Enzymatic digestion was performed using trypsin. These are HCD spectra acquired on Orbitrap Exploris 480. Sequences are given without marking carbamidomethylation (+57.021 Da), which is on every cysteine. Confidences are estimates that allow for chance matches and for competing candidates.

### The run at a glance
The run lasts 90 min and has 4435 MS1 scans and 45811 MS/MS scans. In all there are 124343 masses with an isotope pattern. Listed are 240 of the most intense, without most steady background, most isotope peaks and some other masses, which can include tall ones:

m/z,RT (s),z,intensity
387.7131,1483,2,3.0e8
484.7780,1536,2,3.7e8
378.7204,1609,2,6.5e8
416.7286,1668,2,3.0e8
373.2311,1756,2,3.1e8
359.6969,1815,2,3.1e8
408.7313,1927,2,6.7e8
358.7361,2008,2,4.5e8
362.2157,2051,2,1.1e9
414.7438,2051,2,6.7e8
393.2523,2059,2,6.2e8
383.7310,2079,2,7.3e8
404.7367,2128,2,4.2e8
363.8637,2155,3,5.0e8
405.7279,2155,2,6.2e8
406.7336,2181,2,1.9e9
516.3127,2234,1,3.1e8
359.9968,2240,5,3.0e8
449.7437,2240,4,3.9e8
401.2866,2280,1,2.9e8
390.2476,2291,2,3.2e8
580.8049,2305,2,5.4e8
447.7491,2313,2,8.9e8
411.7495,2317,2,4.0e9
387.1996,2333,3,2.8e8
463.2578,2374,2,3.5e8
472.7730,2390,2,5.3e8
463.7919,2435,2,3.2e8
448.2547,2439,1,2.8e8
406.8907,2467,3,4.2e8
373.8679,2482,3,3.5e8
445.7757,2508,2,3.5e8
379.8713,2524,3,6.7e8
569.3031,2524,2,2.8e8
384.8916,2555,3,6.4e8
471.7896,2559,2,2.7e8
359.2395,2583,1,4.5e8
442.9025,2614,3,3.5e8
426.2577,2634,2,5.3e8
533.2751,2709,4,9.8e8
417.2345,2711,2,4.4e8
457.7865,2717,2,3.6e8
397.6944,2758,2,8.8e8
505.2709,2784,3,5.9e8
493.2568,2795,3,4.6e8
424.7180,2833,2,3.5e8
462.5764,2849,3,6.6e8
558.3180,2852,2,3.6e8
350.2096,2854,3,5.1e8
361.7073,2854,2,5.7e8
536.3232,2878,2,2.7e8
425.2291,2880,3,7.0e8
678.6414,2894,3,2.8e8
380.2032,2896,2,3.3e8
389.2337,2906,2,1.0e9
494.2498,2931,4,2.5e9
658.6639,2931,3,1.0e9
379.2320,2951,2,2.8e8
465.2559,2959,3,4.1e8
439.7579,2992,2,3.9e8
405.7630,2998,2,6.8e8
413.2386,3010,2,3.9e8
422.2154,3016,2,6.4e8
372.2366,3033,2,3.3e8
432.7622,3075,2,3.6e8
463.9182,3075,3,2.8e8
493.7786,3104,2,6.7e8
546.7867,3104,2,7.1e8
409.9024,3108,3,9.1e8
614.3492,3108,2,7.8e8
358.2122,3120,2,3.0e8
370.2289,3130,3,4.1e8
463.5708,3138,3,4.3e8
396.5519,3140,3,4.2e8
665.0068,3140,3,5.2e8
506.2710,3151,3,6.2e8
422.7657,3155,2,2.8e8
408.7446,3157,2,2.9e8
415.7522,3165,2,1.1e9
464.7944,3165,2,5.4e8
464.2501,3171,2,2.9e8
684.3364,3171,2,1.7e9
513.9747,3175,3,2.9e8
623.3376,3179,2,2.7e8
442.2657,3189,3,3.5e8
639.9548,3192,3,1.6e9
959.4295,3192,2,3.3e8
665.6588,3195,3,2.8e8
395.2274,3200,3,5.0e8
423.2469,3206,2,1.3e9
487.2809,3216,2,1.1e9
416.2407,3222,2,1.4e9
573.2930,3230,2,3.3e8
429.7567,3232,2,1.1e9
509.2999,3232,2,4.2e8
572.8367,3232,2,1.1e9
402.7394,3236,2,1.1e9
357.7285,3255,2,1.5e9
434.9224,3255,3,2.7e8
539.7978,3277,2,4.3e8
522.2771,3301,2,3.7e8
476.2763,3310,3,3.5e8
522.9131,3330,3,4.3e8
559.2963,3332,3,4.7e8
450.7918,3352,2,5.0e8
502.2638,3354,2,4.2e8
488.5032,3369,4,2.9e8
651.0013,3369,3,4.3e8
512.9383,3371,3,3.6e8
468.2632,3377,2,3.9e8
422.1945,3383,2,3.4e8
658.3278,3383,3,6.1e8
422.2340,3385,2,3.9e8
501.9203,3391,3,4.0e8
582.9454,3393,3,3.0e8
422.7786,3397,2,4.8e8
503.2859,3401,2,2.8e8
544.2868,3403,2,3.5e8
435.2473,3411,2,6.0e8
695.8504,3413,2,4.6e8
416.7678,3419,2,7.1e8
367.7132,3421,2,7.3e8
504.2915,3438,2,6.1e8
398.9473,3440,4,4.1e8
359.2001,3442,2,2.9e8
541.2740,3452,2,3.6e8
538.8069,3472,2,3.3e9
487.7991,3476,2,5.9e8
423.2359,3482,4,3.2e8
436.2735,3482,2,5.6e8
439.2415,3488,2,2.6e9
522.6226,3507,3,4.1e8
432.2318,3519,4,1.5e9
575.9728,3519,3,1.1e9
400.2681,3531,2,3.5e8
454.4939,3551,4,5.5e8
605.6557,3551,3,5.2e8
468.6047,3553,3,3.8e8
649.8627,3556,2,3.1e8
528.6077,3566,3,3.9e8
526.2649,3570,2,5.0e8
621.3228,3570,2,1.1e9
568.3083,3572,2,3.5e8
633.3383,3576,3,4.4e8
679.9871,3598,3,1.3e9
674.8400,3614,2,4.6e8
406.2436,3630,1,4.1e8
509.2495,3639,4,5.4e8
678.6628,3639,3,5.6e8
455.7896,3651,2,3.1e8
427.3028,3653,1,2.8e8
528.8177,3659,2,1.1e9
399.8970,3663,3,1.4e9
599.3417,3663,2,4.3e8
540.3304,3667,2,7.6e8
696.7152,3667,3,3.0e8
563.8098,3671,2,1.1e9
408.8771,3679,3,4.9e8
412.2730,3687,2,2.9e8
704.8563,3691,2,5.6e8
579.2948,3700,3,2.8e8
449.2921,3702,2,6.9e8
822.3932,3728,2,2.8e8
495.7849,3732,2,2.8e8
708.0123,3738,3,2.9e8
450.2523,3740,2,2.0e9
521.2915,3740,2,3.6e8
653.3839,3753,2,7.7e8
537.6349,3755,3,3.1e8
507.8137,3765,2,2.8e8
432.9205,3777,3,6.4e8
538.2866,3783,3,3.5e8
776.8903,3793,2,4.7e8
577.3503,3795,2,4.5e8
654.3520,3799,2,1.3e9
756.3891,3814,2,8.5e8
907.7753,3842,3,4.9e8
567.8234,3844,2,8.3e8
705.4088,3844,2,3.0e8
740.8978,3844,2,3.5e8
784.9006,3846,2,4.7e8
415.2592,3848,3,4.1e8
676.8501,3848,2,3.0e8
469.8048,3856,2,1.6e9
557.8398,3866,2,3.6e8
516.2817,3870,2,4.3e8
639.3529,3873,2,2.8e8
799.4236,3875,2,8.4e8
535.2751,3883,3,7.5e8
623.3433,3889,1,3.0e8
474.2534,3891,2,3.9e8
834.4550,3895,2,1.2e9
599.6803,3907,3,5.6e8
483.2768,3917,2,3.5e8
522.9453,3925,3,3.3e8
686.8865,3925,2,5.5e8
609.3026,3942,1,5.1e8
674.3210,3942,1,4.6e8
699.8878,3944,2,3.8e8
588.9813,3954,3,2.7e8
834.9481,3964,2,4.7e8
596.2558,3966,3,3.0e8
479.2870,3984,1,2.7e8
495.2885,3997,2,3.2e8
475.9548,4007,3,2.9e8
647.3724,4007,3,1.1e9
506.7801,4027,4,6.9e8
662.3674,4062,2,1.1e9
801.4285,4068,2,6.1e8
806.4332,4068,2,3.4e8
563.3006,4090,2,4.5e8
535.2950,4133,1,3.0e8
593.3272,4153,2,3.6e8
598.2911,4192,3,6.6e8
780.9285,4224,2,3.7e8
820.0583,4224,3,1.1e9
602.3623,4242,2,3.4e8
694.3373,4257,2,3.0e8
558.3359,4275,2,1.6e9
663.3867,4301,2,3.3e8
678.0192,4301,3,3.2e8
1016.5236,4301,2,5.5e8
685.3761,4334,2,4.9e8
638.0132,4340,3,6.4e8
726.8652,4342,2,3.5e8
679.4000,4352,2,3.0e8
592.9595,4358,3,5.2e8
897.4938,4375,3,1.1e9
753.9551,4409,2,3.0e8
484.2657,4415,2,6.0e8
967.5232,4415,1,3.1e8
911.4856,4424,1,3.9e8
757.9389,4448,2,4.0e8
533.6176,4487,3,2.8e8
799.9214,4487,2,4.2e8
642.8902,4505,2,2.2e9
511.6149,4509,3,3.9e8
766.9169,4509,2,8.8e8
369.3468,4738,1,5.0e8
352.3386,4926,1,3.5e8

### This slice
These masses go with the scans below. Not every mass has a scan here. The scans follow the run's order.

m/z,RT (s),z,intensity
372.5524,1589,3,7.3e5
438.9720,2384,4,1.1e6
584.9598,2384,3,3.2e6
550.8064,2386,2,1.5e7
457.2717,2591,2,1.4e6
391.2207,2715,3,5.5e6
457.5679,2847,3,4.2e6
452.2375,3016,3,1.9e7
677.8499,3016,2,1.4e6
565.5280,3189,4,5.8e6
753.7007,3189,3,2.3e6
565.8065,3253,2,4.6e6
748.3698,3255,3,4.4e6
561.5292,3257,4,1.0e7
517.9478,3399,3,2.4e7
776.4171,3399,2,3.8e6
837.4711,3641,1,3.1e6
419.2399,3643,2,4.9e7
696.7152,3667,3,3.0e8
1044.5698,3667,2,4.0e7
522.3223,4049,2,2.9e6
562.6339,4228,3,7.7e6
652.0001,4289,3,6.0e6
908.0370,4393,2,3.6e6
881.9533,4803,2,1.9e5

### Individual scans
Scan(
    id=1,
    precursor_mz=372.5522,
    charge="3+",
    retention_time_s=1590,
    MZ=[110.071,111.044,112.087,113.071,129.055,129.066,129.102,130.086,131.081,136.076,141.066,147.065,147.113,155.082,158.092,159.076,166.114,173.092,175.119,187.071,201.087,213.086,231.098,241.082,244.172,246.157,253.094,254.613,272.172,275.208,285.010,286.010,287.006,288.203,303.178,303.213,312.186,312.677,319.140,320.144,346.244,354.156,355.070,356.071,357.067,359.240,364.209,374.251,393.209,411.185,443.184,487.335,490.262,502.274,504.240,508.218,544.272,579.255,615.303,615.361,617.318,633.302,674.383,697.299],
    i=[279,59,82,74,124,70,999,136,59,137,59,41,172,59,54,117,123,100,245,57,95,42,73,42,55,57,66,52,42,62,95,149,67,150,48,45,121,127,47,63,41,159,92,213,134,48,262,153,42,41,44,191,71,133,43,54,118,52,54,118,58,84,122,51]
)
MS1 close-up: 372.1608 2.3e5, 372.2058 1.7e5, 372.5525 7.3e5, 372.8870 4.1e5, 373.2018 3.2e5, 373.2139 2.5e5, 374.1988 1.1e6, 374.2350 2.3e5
Candidates, best first: {"LKAEAEQAKK": "90%"}
Ion assignments: 147.113 = y1, 275.208 = y2, 346.244 = y3, 674.383 = y6, 129.102 = y1-H2O, 130.086 = y1-NH3, 393.209 = y7-H2O 2+, 312.677 = b6-H2O 2+

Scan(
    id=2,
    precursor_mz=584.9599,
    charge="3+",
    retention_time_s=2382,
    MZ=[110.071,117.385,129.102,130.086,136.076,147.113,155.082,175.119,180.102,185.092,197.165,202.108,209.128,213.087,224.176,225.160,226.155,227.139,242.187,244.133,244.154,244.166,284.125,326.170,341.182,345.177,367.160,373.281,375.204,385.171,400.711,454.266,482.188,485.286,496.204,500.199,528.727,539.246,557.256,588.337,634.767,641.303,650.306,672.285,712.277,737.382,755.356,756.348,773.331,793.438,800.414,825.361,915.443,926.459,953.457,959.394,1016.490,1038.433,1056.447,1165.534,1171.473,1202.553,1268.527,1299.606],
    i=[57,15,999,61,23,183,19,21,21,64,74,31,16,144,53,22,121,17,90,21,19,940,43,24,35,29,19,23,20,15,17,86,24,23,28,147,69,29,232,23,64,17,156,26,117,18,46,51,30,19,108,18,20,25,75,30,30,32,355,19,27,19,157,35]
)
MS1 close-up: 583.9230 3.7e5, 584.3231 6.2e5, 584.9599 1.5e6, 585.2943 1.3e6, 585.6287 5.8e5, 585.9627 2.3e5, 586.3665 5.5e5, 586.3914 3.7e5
Candidates, best first: {"KLPDPGETDPDKTDPK": "99%"}
Ion assignments: 147.113 = y1, 244.166 = y2, 180.102 = y3 2+, 588.337 = y5, 800.414 = y7, 400.711 = y7 2+, 915.443 = y8, 1016.490 = y9, 1202.553 = y11, 1299.606 = y12, 650.306 = y12 2+, 756.348 = y14 2+, 242.187 = b2, 454.266 = b4, 737.382 = b7, 953.457 = b9, 1165.534 = b11, 755.356 = b14 2+, 129.102 = y1-H2O, 130.086 = y1-NH3, 226.155 = y2-H2O, 227.139 = y2-NH3, 341.182 = y3-H2O, 641.303 = y12-H2O 2+, 224.176 = b2-H2O, 225.160 = b2-NH3, 284.125 = int(PGE), 326.170 = int(LPD), 345.177 = int(DKT), 367.160 = int(PDPG), 385.171 = int(PGET), 496.204 = int(PDPGE), 500.199 = int(PGETD), 557.256 = int(PDKTD)

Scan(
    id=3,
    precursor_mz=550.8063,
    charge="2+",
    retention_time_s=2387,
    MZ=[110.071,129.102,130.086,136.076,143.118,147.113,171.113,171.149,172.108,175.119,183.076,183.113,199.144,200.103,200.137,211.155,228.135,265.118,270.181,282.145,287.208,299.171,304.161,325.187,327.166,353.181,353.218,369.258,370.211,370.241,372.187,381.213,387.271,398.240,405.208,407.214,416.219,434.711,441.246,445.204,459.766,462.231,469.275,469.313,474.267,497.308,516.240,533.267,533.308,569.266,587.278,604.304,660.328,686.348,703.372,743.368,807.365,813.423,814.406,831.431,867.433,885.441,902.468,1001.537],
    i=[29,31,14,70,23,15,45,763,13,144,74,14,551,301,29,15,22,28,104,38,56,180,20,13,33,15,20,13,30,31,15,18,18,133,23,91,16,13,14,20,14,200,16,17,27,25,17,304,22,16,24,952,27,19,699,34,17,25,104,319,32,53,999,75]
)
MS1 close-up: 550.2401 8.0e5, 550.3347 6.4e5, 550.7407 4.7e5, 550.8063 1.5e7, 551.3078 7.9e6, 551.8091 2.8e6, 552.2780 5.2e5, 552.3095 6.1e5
Candidates, best first: {"VVAQVAAGTER": "99%"}
Ion assignments: 175.119 = y1, 304.161 = y2, 405.208 = y3, 462.231 = y4, 533.267 = y5, 604.304 = y6, 703.372 = y7, 831.431 = y8, 416.219 = y8 2+, 902.468 = y9, 1001.537 = y10, 199.144 = b2, 270.181 = b3, 398.240 = b4, 497.308 = b5, 445.204 = y4-NH3, 516.240 = y5-NH3, 587.278 = y6-NH3, 686.348 = y7-NH3, 813.423 = y8-H2O, 814.406 = y8-NH3, 407.214 = y8-H2O 2+, 885.441 = y9-NH3, 381.213 = b4-NH3, 171.149 = a2, 370.241 = a4, 469.313 = a5, 143.118 = int(VA-CO), 171.113 = int(VA), 172.108 = int(AQ-CO), 200.103 = int(AQ), 200.137 = int(QV-CO), 228.135 = int(QV), 299.171 = int(VAQ), 370.211 = int(AQVA)

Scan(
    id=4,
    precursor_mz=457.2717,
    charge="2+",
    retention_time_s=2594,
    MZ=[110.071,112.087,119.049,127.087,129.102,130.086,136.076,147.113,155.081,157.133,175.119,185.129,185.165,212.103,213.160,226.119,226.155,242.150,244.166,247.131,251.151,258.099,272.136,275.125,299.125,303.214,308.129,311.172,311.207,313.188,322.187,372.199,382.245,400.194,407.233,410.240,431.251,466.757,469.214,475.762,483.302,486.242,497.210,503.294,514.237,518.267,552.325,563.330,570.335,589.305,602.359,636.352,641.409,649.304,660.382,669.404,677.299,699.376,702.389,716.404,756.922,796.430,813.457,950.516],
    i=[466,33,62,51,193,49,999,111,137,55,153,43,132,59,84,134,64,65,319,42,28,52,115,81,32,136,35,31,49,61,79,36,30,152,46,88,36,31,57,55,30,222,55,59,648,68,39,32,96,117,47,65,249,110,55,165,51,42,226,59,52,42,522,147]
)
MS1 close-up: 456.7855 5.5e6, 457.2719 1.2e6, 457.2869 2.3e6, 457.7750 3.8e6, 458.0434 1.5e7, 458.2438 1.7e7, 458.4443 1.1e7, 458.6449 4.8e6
Candidates, best first: no reliable match
A peptide near this m/z would explain some peaks: RDQNYPGAIAIHHPNVAEKR, 5+, precursor 458.04. Ions: 175.119 = y1, 272.136 = b2, 303.214 = y2, 400.194 = b3, 503.294 = y4, 514.237 = b4, 602.359 = y5, 677.299 = b5, 716.404 = y6, 813.457 = y7, 950.516 = y8

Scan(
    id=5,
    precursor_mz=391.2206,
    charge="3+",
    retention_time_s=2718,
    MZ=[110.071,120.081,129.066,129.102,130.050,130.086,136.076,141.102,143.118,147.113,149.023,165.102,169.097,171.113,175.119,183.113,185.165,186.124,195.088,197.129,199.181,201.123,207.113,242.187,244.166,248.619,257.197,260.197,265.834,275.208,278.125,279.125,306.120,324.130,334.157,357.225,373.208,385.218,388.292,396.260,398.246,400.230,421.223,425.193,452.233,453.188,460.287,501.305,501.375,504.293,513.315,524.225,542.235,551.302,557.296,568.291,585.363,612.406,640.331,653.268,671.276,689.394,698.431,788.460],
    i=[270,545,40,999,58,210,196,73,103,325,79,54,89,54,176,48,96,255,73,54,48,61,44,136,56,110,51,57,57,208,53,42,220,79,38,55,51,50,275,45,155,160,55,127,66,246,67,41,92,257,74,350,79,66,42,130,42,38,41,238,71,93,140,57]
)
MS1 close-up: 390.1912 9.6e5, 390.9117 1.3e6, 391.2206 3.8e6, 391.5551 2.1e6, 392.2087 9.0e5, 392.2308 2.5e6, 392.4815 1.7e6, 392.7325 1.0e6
Candidates, best first: {"EGHFAEILKK": "99%"}
Ion assignments: 147.113 = y1, 275.208 = y2, 388.292 = y3, 501.375 = y4, 324.130 = b3, 542.235 = b5, 671.276 = b6, 129.102 = y1-H2O, 130.086 = y1-NH3, 257.197 = y2-H2O, 612.406 = y5-H2O, 306.120 = b3-H2O, 453.188 = b4-H2O, 524.225 = b5-H2O, 653.268 = b6-H2O, 385.218 = prec-H2O 3+, 110.071 = imm H, 120.081 = imm F

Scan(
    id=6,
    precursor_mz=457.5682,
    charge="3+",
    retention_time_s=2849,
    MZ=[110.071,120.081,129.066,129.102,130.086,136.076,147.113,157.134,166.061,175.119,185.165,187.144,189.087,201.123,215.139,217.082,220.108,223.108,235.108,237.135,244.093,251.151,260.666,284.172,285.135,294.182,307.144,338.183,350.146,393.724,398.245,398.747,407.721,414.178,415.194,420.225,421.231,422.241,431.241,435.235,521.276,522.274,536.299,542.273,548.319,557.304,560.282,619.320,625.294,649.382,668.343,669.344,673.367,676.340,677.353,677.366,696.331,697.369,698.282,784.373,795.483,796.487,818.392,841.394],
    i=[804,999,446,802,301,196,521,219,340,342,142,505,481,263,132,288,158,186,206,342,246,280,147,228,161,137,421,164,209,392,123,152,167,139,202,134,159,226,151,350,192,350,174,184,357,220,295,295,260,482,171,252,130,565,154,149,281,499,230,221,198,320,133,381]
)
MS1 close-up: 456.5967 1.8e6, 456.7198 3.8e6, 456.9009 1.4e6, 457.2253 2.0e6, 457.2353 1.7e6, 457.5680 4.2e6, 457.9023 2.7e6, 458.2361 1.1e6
Candidates, best first: {"IHSPIM[Oxidation]GPSPYR": "99%"}
Ion assignments: 175.119 = y1, 619.320 = y5, 676.340 = y6, 251.151 = b2, 338.183 = b3, 435.235 = b4, 548.319 = b5, 110.071 = imm H, 136.076 = imm Y

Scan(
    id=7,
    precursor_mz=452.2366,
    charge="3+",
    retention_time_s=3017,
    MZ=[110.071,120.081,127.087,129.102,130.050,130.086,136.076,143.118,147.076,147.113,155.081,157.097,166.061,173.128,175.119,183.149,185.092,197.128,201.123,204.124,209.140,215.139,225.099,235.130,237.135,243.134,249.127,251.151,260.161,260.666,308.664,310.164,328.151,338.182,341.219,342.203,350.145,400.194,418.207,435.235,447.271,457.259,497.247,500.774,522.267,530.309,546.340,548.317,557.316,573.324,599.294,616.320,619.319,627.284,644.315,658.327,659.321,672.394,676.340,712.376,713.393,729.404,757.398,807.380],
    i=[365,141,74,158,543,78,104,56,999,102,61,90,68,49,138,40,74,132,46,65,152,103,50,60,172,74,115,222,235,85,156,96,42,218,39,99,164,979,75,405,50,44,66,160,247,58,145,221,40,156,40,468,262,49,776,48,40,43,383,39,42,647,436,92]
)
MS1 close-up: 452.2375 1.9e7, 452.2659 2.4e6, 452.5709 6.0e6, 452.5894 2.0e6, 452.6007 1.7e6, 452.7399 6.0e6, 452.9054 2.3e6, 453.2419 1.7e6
Against scan 6, the neutral mass is about 15.99 Da lighter. The peaks in common include that scan's b2, b3, b4, b5, y1, y5 and y6.
Candidates, best first: {"IHSPIMGPSPYR": "99%"}
Ion assignments: 175.119 = y1, 522.267 = y4, 619.319 = y5, 310.164 = y5 2+, 676.340 = y6, 807.380 = y7, 251.151 = b2, 338.182 = b3, 435.235 = b4, 548.317 = b5, 418.207 = y3-NH3, 658.327 = y6-H2O, 659.321 = y6-NH3, 530.309 = b5-H2O, 110.071 = imm H, 136.076 = imm Y

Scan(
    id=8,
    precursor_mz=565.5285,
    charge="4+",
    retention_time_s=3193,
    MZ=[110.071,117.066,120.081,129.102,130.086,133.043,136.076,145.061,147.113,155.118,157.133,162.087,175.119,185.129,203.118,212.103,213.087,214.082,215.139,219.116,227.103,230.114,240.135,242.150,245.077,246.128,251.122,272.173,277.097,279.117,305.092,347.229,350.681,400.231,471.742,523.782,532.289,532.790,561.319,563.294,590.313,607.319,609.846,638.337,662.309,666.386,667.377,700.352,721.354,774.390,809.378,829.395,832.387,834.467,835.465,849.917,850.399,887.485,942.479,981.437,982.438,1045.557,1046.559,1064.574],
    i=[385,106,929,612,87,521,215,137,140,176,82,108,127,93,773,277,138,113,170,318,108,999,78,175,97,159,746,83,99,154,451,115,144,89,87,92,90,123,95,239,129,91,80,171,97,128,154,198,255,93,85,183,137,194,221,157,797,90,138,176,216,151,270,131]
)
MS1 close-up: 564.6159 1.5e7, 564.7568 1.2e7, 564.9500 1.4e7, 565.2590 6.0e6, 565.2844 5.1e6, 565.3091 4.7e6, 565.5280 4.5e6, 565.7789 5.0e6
Candidates, best first: {"M[Oxidation]VGEKPEVCTGILEHYQPR": "99%"}
Ion assignments: 175.119 = y1, 272.173 = y2, 400.231 = y3, 563.294 = y4, 700.352 = y5, 350.681 = y5 2+, 829.395 = y6, 942.479 = y7, 471.742 = y7 2+, 607.319 = y10 2+, 849.917 = y14 2+, 240.135 = b3-CH4SO, 219.116 = a2, 110.071 = imm H, 133.043 = imm C(cam), 136.076 = imm Y
Another precursor seems to contribute: FMEMNESLK, 2+, precursor 564.76. Ions: 147.113 = y1, 279.117 = b2, 347.229 = y3, 590.313 = y5, 721.354 = y6, 850.399 = y7, 981.437 = y8

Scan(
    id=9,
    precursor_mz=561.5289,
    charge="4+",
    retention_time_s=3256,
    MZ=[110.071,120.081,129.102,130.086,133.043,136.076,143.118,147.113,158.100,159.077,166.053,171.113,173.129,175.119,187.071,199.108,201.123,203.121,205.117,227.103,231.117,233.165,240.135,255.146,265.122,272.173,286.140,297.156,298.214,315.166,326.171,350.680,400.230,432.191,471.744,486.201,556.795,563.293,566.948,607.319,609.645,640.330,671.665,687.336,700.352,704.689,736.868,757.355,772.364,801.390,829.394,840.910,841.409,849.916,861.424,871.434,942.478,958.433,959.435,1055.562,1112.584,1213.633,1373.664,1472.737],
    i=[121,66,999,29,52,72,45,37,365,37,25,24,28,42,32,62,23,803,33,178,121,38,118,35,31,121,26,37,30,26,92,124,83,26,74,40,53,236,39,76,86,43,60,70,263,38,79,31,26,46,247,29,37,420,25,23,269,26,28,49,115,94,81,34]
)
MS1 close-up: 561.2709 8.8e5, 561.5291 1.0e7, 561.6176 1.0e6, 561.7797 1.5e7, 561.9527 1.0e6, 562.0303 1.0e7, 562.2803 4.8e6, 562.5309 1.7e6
Relative to scan 8, the neutral mass is about 16.00 Da lighter. Shared peaks include scan 8's y4, y5, y5 2+, y6, y7, y7 2+, y10 2+ and y14 2+.
Candidates, best first: {"MVGEKPEVCTGILEHYQPR": "99%"}
Ion assignments: 175.119 = y1, 272.173 = y2, 400.230 = y3, 563.293 = y4, 700.352 = y5, 350.680 = y5 2+, 829.394 = y6, 942.478 = y7, 471.744 = y7 2+, 1055.562 = y8, 1112.584 = y9, 556.795 = y9 2+, 1213.633 = y10, 607.319 = y10 2+, 1373.664 = y11, 687.336 = y11 2+, 1472.737 = y12, 736.868 = y12 2+, 801.390 = y13 2+, 849.916 = y14 2+, 566.948 = y14 3+, 609.645 = y15 3+, 671.665 = y17 3+, 704.689 = y18 3+, 231.117 = b2, 840.910 = b15 2+, 255.146 = y2-NH3, 841.409 = y14-NH3 2+, 203.121 = a2, 143.118 = int(GI-CO), 159.077 = int(TG), 171.113 = int(GI), 187.071 = int(GE), 199.108 = int(PE-CO), 227.103 = int(PE), 286.140 = int(VGE), 297.156 = int(GEK-H2O), 315.166 = int(GEK), 326.171 = int(PEV), 432.191 = int(CTGI), 486.201 = int(PEVC), 110.071 = imm H, 133.043 = imm C(cam), 136.076 = imm Y

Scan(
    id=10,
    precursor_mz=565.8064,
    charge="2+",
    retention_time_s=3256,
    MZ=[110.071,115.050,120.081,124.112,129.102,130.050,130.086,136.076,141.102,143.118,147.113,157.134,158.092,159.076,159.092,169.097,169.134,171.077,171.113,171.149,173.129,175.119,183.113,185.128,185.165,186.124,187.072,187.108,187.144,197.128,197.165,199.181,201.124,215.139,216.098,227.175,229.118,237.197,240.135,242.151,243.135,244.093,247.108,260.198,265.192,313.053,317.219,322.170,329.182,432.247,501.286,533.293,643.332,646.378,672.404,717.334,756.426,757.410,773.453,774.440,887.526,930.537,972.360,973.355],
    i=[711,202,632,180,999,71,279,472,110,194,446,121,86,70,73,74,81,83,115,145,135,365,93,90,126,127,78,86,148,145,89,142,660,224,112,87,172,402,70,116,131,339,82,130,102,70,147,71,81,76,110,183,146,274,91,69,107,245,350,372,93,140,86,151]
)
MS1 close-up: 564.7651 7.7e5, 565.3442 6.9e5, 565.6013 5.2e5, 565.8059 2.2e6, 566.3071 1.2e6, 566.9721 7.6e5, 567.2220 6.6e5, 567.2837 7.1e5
Candidates, best first: {"GGEIQLTDGLK": "99%"}
Ion assignments: 147.113 = y1, 260.198 = y2, 317.219 = y3, 432.247 = y4, 533.293 = y5, 646.378 = y6, 774.440 = y7, 887.526 = y8, 115.050 = b2, 244.093 = b3, 129.102 = y1-H2O, 130.086 = y1-NH3, 756.426 = y7-H2O, 757.410 = y7-NH3, 216.098 = a3

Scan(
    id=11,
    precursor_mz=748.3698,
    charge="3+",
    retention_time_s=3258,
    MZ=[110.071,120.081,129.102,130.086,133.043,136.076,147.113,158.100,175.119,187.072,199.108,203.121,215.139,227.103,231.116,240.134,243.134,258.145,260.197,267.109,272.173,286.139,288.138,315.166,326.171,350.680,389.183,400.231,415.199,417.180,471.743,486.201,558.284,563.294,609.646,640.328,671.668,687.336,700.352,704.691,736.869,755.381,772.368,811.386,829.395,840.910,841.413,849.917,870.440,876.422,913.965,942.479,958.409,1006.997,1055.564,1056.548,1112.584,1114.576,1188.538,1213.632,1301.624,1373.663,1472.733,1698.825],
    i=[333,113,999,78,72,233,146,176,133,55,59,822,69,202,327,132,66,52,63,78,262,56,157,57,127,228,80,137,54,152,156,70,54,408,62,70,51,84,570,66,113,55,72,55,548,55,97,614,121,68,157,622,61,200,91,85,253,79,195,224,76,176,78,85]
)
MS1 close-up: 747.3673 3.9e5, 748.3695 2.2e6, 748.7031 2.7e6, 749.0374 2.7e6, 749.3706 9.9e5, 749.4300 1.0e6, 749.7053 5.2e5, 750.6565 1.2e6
The same neutral mass as scan 9, at another charge and at about the same time. Recurring here: that scan's y10, y11, y11 2+, y12, y12 2+, y14 2+, y17 3+ and y18 3+.
Candidates, best first: {"MVGEKPEVCTGILEHYQPR": "99%"}
Ion assignments: 175.119 = y1, 272.173 = y2, 400.231 = y3, 563.294 = y4, 700.352 = y5, 350.680 = y5 2+, 829.395 = y6, 415.199 = y6 2+, 942.479 = y7, 471.743 = y7 2+, 1055.564 = y8, 1112.584 = y9, 1213.632 = y10, 1373.663 = y11, 687.336 = y11 2+, 1472.733 = y12, 736.869 = y12 2+, 1698.825 = y14, 849.917 = y14 2+, 913.965 = y15 2+, 1006.997 = y17 2+, 671.668 = y17 3+, 704.691 = y18 3+, 231.116 = b2, 288.138 = b3, 417.180 = b4, 870.440 = b8, 1188.538 = b11, 1301.624 = b12, 840.910 = b15 2+, 811.386 = y6-H2O, 203.121 = a2, 389.183 = a4, 187.072 = int(GE), 199.108 = int(PE-CO), 215.139 = int(LE-CO), 227.103 = int(PE), 240.134 = int(EK-H2O), 243.134 = int(LE), 258.145 = int(EK), 267.109 = int(EH), 286.139 = int(VGE), 315.166 = int(GEK), 326.171 = int(PEV), 486.201 = int(PEVC), 110.071 = imm H, 133.043 = imm C(cam), 136.076 = imm Y, 841.413 = b15 2+ 13C

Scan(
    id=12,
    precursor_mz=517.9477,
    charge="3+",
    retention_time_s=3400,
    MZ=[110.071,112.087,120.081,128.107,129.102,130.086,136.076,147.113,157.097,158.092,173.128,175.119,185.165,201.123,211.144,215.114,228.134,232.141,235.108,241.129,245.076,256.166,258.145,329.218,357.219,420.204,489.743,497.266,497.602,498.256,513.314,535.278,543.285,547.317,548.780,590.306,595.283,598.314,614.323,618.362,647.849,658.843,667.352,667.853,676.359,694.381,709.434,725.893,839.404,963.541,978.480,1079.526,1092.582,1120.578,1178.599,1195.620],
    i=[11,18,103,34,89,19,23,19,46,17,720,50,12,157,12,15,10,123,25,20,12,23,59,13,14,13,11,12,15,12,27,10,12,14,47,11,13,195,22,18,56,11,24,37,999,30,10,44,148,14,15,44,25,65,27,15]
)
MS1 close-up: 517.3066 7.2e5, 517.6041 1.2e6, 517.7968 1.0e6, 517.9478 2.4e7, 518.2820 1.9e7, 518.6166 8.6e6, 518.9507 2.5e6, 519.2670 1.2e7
Candidates, best first: {"TVGVVTRPFSFEGR": "99%"}
Ion assignments: 175.119 = y1, 232.141 = y2, 595.283 = y5, 839.404 = y7, 420.204 = y7 2+, 498.256 = y8 2+, 548.780 = y9 2+, 1195.620 = y10, 598.314 = y10 2+, 647.849 = y11 2+, 676.359 = y12 2+, 725.893 = y13 2+, 201.123 = b2, 258.145 = b3, 158.092 = y1-NH3, 215.114 = y2-NH3, 978.480 = y8-NH3, 489.743 = y8-NH3 2+, 1079.526 = y9-NH3, 1178.599 = y10-NH3, 667.352 = y12-H2O 2+, 173.128 = a2, 129.102 = int(VG-CO), 157.097 = int(VG), 235.108 = int(FS), 256.166 = int(VGV), 112.087 = imm R-NH3, 120.081 = imm F, 667.853 = y12-H2O 2+ 13C

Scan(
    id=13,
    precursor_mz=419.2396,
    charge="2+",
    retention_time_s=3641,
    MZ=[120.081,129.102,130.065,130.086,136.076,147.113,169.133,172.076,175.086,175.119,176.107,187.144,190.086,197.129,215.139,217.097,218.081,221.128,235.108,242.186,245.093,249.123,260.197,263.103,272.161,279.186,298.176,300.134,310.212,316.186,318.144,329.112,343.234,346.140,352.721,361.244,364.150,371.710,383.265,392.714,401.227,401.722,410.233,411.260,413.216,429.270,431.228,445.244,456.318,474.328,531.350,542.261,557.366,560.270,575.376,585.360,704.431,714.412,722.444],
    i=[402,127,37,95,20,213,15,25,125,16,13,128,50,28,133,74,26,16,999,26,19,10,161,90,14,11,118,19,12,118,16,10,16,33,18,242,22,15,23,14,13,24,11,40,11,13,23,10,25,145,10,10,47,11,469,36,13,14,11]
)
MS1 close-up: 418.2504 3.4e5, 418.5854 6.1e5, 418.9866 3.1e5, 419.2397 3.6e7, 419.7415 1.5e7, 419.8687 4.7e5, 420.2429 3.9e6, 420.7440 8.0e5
Candidates, best first: {"DFTLTLK": "98%"}
Ion assignments: 147.113 = y1, 260.197 = y2, 361.244 = y3, 474.328 = y4, 575.376 = y5, 722.444 = y6, 263.103 = b2, 364.150 = b3, 129.102 = y1-H2O, 130.086 = y1-NH3, 242.186 = y2-H2O, 343.234 = y3-H2O, 456.318 = y4-H2O, 557.366 = y5-H2O, 279.186 = y5-H2O 2+, 704.431 = y6-H2O, 352.721 = y6-H2O 2+, 245.093 = b2-H2O, 346.140 = b3-H2O, 560.270 = b5-H2O, 235.108 = a2, 410.233 = prec-H2O 2+, 187.144 = int(TL-CO), 197.129 = int(TL-H2O), 215.139 = int(TL), 221.128 = int(FT-CO), 249.123 = int(FT), 298.176 = int(TLT-H2O), 316.186 = int(TLT), 429.270 = int(TLTL), 120.081 = imm F

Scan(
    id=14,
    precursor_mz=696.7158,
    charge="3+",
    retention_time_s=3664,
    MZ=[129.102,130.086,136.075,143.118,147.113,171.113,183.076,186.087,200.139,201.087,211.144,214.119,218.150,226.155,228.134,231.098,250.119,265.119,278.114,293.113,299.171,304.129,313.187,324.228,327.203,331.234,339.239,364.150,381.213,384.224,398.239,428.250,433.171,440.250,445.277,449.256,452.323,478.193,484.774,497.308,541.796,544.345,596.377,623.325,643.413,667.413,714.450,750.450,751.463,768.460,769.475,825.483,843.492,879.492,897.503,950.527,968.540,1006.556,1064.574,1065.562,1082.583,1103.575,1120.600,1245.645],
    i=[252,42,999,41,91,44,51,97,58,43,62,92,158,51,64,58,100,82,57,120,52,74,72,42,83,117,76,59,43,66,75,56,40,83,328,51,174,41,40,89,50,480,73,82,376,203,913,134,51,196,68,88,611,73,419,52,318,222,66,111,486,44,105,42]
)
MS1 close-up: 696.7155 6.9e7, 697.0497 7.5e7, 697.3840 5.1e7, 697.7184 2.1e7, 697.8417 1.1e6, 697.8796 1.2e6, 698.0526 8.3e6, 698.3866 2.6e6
Candidates, best first: {"KPLIGSATEANYEAVVNLAK": "99%"}
Ion assignments: 147.113 = y1, 218.150 = y2, 331.234 = y3, 445.277 = y4, 544.345 = y5, 643.413 = y6, 714.450 = y7, 843.492 = y8, 1006.556 = y9, 1120.600 = y10, 226.155 = b2, 339.239 = b3, 452.323 = b4, 596.377 = b6, 667.413 = b7, 768.460 = b8, 897.503 = b9, 449.256 = b9 2+, 968.540 = b10, 484.774 = b10 2+, 1082.583 = b11, 541.796 = b11 2+, 1245.645 = b12, 623.325 = b12 2+, 129.102 = y1-H2O, 130.086 = y1-NH3, 200.139 = y2-H2O, 428.250 = y4-NH3, 825.483 = y8-H2O, 1103.575 = y10-NH3, 750.450 = b8-H2O, 879.492 = b9-H2O, 440.250 = b9-H2O 2+, 950.527 = b10-H2O, 1064.574 = b11-H2O, 1065.562 = b11-NH3, 143.118 = int(IG-CO), 171.113 = int(IG), 183.076 = int(EA-H2O), 186.087 = int(AN), 201.087 = int(EA), 211.144 = int(PL), 214.119 = int(VN), 228.134 = int(NL), 231.098 = int(TE), 250.119 = int(NY-CO), 265.119 = int(YE-CO), 278.114 = int(NY), 293.113 = int(YE), 299.171 = int(NLA), 313.187 = int(VVN), 324.228 = int(PLI), 327.203 = int(VNL), 364.150 = int(YEA), 384.224 = int(AVVN), 398.239 = int(VNLA), 478.193 = int(EANY), 136.075 = imm Y

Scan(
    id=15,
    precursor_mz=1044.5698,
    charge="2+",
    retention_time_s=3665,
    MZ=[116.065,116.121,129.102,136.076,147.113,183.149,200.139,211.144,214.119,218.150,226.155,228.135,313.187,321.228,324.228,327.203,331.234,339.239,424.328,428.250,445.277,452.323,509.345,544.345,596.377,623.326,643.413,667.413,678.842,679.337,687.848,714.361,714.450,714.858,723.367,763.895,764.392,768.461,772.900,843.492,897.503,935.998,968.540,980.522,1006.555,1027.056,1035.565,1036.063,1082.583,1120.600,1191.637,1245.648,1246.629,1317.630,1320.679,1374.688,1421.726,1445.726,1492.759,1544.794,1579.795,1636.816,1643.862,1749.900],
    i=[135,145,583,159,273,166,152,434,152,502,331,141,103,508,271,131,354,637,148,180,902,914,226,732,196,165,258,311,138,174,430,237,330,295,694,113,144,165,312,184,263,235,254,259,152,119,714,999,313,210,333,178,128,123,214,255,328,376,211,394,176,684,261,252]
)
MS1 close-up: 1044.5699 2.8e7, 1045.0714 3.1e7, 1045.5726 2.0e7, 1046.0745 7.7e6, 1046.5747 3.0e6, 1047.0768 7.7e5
Same neutral mass as scan 14, at another charge and at about the same time. The peaks in common include that scan's y3, y4, y5, y6, y7, y8, y9 and y10.
Candidates, best first: {"KPLIGSATEANYEAVVNLAK": "99%"}
Ion assignments: 147.113 = y1, 218.150 = y2, 331.234 = y3, 445.277 = y4, 544.345 = y5, 643.413 = y6, 714.450 = y7, 843.492 = y8, 1006.555 = y9, 1120.600 = y10, 1191.637 = y11, 1320.679 = y12, 1421.726 = y13, 1492.759 = y14, 1579.795 = y15, 1636.816 = y16, 1749.900 = y17, 980.522 = y19 2+, 226.155 = b2, 339.239 = b3, 452.323 = b4, 509.345 = b5, 596.377 = b6, 667.413 = b7, 768.461 = b8, 897.503 = b9, 968.540 = b10, 1082.583 = b11, 1245.648 = b12, 623.326 = b12 2+, 1374.688 = b13, 687.848 = b13 2+, 1445.726 = b14, 723.367 = b14 2+, 1544.794 = b15, 772.900 = b15 2+, 1643.862 = b16, 935.998 = b18 2+, 129.102 = y1-H2O, 200.139 = y2-H2O, 428.250 = y4-NH3, 321.228 = b3-H2O, 678.842 = b13-H2O 2+, 679.337 = b13-NH3 2+, 714.361 = b14-H2O 2+, 714.858 = b14-NH3 2+, 763.895 = b15-H2O 2+, 764.392 = b15-NH3 2+, 424.328 = a4, 1035.565 = prec-H2O 2+, 1036.063 = prec-NH3 2+, 183.149 = int(PL-CO), 211.144 = int(PL), 214.119 = int(VN), 228.135 = int(NL), 313.187 = int(VVN), 324.228 = int(PLI), 327.203 = int(VNL), 136.076 = imm Y

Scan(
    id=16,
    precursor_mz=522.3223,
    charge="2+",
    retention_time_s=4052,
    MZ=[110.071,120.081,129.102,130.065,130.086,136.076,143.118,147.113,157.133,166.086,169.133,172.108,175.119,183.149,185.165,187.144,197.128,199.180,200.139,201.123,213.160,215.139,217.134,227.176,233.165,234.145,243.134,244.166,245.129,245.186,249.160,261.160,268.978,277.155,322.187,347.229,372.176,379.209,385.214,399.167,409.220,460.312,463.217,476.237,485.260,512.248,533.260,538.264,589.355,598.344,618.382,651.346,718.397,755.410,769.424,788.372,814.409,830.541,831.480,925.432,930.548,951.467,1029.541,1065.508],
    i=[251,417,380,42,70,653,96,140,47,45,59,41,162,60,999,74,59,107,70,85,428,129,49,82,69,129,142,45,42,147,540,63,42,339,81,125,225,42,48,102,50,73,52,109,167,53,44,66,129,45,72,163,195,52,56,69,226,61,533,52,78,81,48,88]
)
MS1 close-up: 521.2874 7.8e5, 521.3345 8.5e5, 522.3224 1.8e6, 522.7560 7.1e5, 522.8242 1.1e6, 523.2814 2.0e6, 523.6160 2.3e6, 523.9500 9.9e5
Candidates, best first: {"LVLEELLSK": "99%"}
Ion assignments: 147.113 = y1, 234.145 = y2, 347.229 = y3, 460.312 = y4, 589.355 = y5, 718.397 = y6, 831.480 = y7, 930.548 = y8, 213.160 = b2, 129.102 = y1-H2O, 130.086 = y1-NH3, 185.165 = a2, 372.176 = int(LEE), 485.260 = int(LEEL)
Another precursor seems to contribute: LYLLNHYLESFR, 3+, precursor 523.28. Ions: 175.119 = y1, 277.155 = b2, 322.187 = y2, 409.220 = y3, 538.264 = y4, 651.346 = y5, 814.409 = y6, 951.467 = y7, 1065.508 = y8

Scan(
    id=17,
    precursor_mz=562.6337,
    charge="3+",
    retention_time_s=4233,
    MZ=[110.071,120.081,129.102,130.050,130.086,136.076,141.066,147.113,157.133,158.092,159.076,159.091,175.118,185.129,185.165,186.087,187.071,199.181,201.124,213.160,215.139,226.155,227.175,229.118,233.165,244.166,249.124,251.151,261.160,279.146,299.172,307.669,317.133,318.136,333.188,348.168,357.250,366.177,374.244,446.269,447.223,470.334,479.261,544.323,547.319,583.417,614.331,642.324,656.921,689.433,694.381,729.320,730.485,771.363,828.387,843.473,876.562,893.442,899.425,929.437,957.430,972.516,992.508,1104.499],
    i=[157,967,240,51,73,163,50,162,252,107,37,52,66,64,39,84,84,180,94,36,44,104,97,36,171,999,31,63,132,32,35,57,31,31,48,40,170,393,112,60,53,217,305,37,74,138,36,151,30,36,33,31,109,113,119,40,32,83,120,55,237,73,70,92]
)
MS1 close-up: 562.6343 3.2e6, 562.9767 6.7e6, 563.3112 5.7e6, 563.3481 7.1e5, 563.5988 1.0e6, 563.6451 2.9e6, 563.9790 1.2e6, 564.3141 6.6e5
Candidates, best first: {"AINASGSLEDLAHLFK": "80%", "anything else": "20%"}
Ion assignments: 147.113 = y1, 544.323 = y4, 843.473 = y7, 972.516 = y8, 185.129 = b2, 299.172 = b3, 129.102 = y1-H2O, 130.086 = y1-NH3, 157.133 = a2, 110.071 = imm H, 120.081 = imm F

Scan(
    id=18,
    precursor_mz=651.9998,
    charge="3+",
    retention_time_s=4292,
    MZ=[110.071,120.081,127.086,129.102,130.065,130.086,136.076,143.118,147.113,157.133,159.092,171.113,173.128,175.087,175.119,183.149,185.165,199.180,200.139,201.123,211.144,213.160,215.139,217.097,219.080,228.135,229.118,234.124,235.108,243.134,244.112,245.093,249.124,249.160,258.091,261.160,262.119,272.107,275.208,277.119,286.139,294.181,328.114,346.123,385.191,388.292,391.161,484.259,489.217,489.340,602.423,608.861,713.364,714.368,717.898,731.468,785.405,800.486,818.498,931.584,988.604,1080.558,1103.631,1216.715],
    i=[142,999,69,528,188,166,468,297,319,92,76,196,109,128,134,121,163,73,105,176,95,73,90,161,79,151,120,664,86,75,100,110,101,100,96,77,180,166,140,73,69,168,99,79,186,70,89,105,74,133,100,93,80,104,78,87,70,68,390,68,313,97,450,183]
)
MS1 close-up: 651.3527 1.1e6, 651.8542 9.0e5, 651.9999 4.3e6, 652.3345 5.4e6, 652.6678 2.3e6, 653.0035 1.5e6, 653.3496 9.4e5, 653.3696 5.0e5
Candidates, best first: {"NFEESMLDGLSELTIKK": "99%"}
Ion assignments: 147.113 = y1, 275.208 = y2, 388.292 = y3, 489.340 = y4, 602.423 = y5, 731.468 = y6, 818.498 = y7, 931.584 = y8, 988.604 = y9, 1103.631 = y10, 1216.715 = y11, 608.861 = y11 2+, 717.898 = y13 2+, 262.119 = b2, 391.161 = b3, 129.102 = y1-H2O, 130.086 = y1-NH3, 800.486 = y7-H2O, 244.112 = b2-H2O, 245.093 = b2-NH3, 234.124 = a2, 143.118 = int(GL-CO), 171.113 = int(GL), 173.128 = int(LS-CO), 201.123 = int(LS), 215.139 = int(LT), 219.080 = int(SM), 229.118 = int(LD), 243.134 = int(EL), 249.124 = int(FE-CO), 277.119 = int(FE), 286.139 = int(LDG), 328.114 = int(EES-H2O), 346.123 = int(EES), 120.081 = imm F

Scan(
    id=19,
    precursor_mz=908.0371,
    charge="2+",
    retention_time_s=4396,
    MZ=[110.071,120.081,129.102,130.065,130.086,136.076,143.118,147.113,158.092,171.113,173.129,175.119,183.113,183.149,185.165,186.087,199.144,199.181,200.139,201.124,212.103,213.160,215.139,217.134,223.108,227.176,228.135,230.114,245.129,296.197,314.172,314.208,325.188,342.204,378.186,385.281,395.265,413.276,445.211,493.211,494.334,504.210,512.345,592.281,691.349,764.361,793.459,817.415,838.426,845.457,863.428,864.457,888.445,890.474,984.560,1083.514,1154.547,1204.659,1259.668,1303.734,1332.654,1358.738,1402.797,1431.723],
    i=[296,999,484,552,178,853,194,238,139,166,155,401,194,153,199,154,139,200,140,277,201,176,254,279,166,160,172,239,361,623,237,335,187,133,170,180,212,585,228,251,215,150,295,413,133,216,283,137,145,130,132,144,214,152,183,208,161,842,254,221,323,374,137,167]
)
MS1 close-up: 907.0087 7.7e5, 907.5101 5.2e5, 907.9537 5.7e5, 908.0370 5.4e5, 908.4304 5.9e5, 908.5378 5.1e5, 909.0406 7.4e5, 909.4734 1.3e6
Candidates, best first: {"VTLVVVPDYQLSLAIGK": "90%"}
Ion assignments: 147.113 = y1, 1204.659 = y11, 1303.734 = y12, 1402.797 = y13, 201.124 = b2, 314.208 = b3, 413.276 = b4, 512.345 = b5, 129.102 = y1-H2O, 130.086 = y1-NH3, 183.113 = b2-H2O, 296.197 = b3-H2O, 395.265 = b4-H2O, 494.334 = b5-H2O, 173.129 = a2, 385.281 = a4, 504.210 = int(PDYQ), 136.076 = imm Y

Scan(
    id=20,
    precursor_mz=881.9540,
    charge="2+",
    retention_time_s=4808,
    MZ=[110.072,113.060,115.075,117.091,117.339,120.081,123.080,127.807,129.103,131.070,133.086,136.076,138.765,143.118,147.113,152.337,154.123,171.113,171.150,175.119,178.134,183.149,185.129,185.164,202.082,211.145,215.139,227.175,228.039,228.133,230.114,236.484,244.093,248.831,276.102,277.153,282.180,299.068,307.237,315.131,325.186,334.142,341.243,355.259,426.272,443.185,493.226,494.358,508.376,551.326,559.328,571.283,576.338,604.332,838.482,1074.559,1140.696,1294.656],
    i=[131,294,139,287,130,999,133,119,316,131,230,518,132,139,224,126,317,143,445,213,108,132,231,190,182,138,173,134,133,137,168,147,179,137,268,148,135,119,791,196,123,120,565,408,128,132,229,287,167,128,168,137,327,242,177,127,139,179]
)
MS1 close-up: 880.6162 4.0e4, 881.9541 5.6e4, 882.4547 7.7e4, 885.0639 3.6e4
Candidates, best first: unidentified

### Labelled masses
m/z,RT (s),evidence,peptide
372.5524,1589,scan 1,LKAEAEQAKK
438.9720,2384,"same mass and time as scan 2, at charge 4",KLPDPGETDPDKTDPK
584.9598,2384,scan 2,KLPDPGETDPDKTDPK
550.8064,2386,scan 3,VVAQVAAGTER
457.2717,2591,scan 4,unknown
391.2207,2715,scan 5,EGHFAEILKK
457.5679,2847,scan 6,IHSPIM[Oxidation]GPSPYR
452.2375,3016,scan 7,IHSPIMGPSPYR
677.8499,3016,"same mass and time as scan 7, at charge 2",IHSPIMGPSPYR
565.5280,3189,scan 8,M[Oxidation]VGEKPEVCTGILEHYQPR
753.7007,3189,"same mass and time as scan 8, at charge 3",M[Oxidation]VGEKPEVCTGILEHYQPR
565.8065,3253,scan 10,GGEIQLTDGLK
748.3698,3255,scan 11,MVGEKPEVCTGILEHYQPR
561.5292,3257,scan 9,MVGEKPEVCTGILEHYQPR
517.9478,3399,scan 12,TVGVVTRPFSFEGR
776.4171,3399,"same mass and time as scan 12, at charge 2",TVGVVTRPFSFEGR
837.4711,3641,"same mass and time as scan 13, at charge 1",DFTLTLK
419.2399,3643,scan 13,DFTLTLK
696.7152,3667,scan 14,KPLIGSATEANYEAVVNLAK
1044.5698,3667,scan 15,KPLIGSATEANYEAVVNLAK
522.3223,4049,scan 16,LVLEELLSK
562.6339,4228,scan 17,AINASGSLEDLAHLFK (uncertain)
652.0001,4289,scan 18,NFEESMLDGLSELTIKK
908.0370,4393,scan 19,VTLVVVPDYQLSLAIGK
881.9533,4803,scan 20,unknown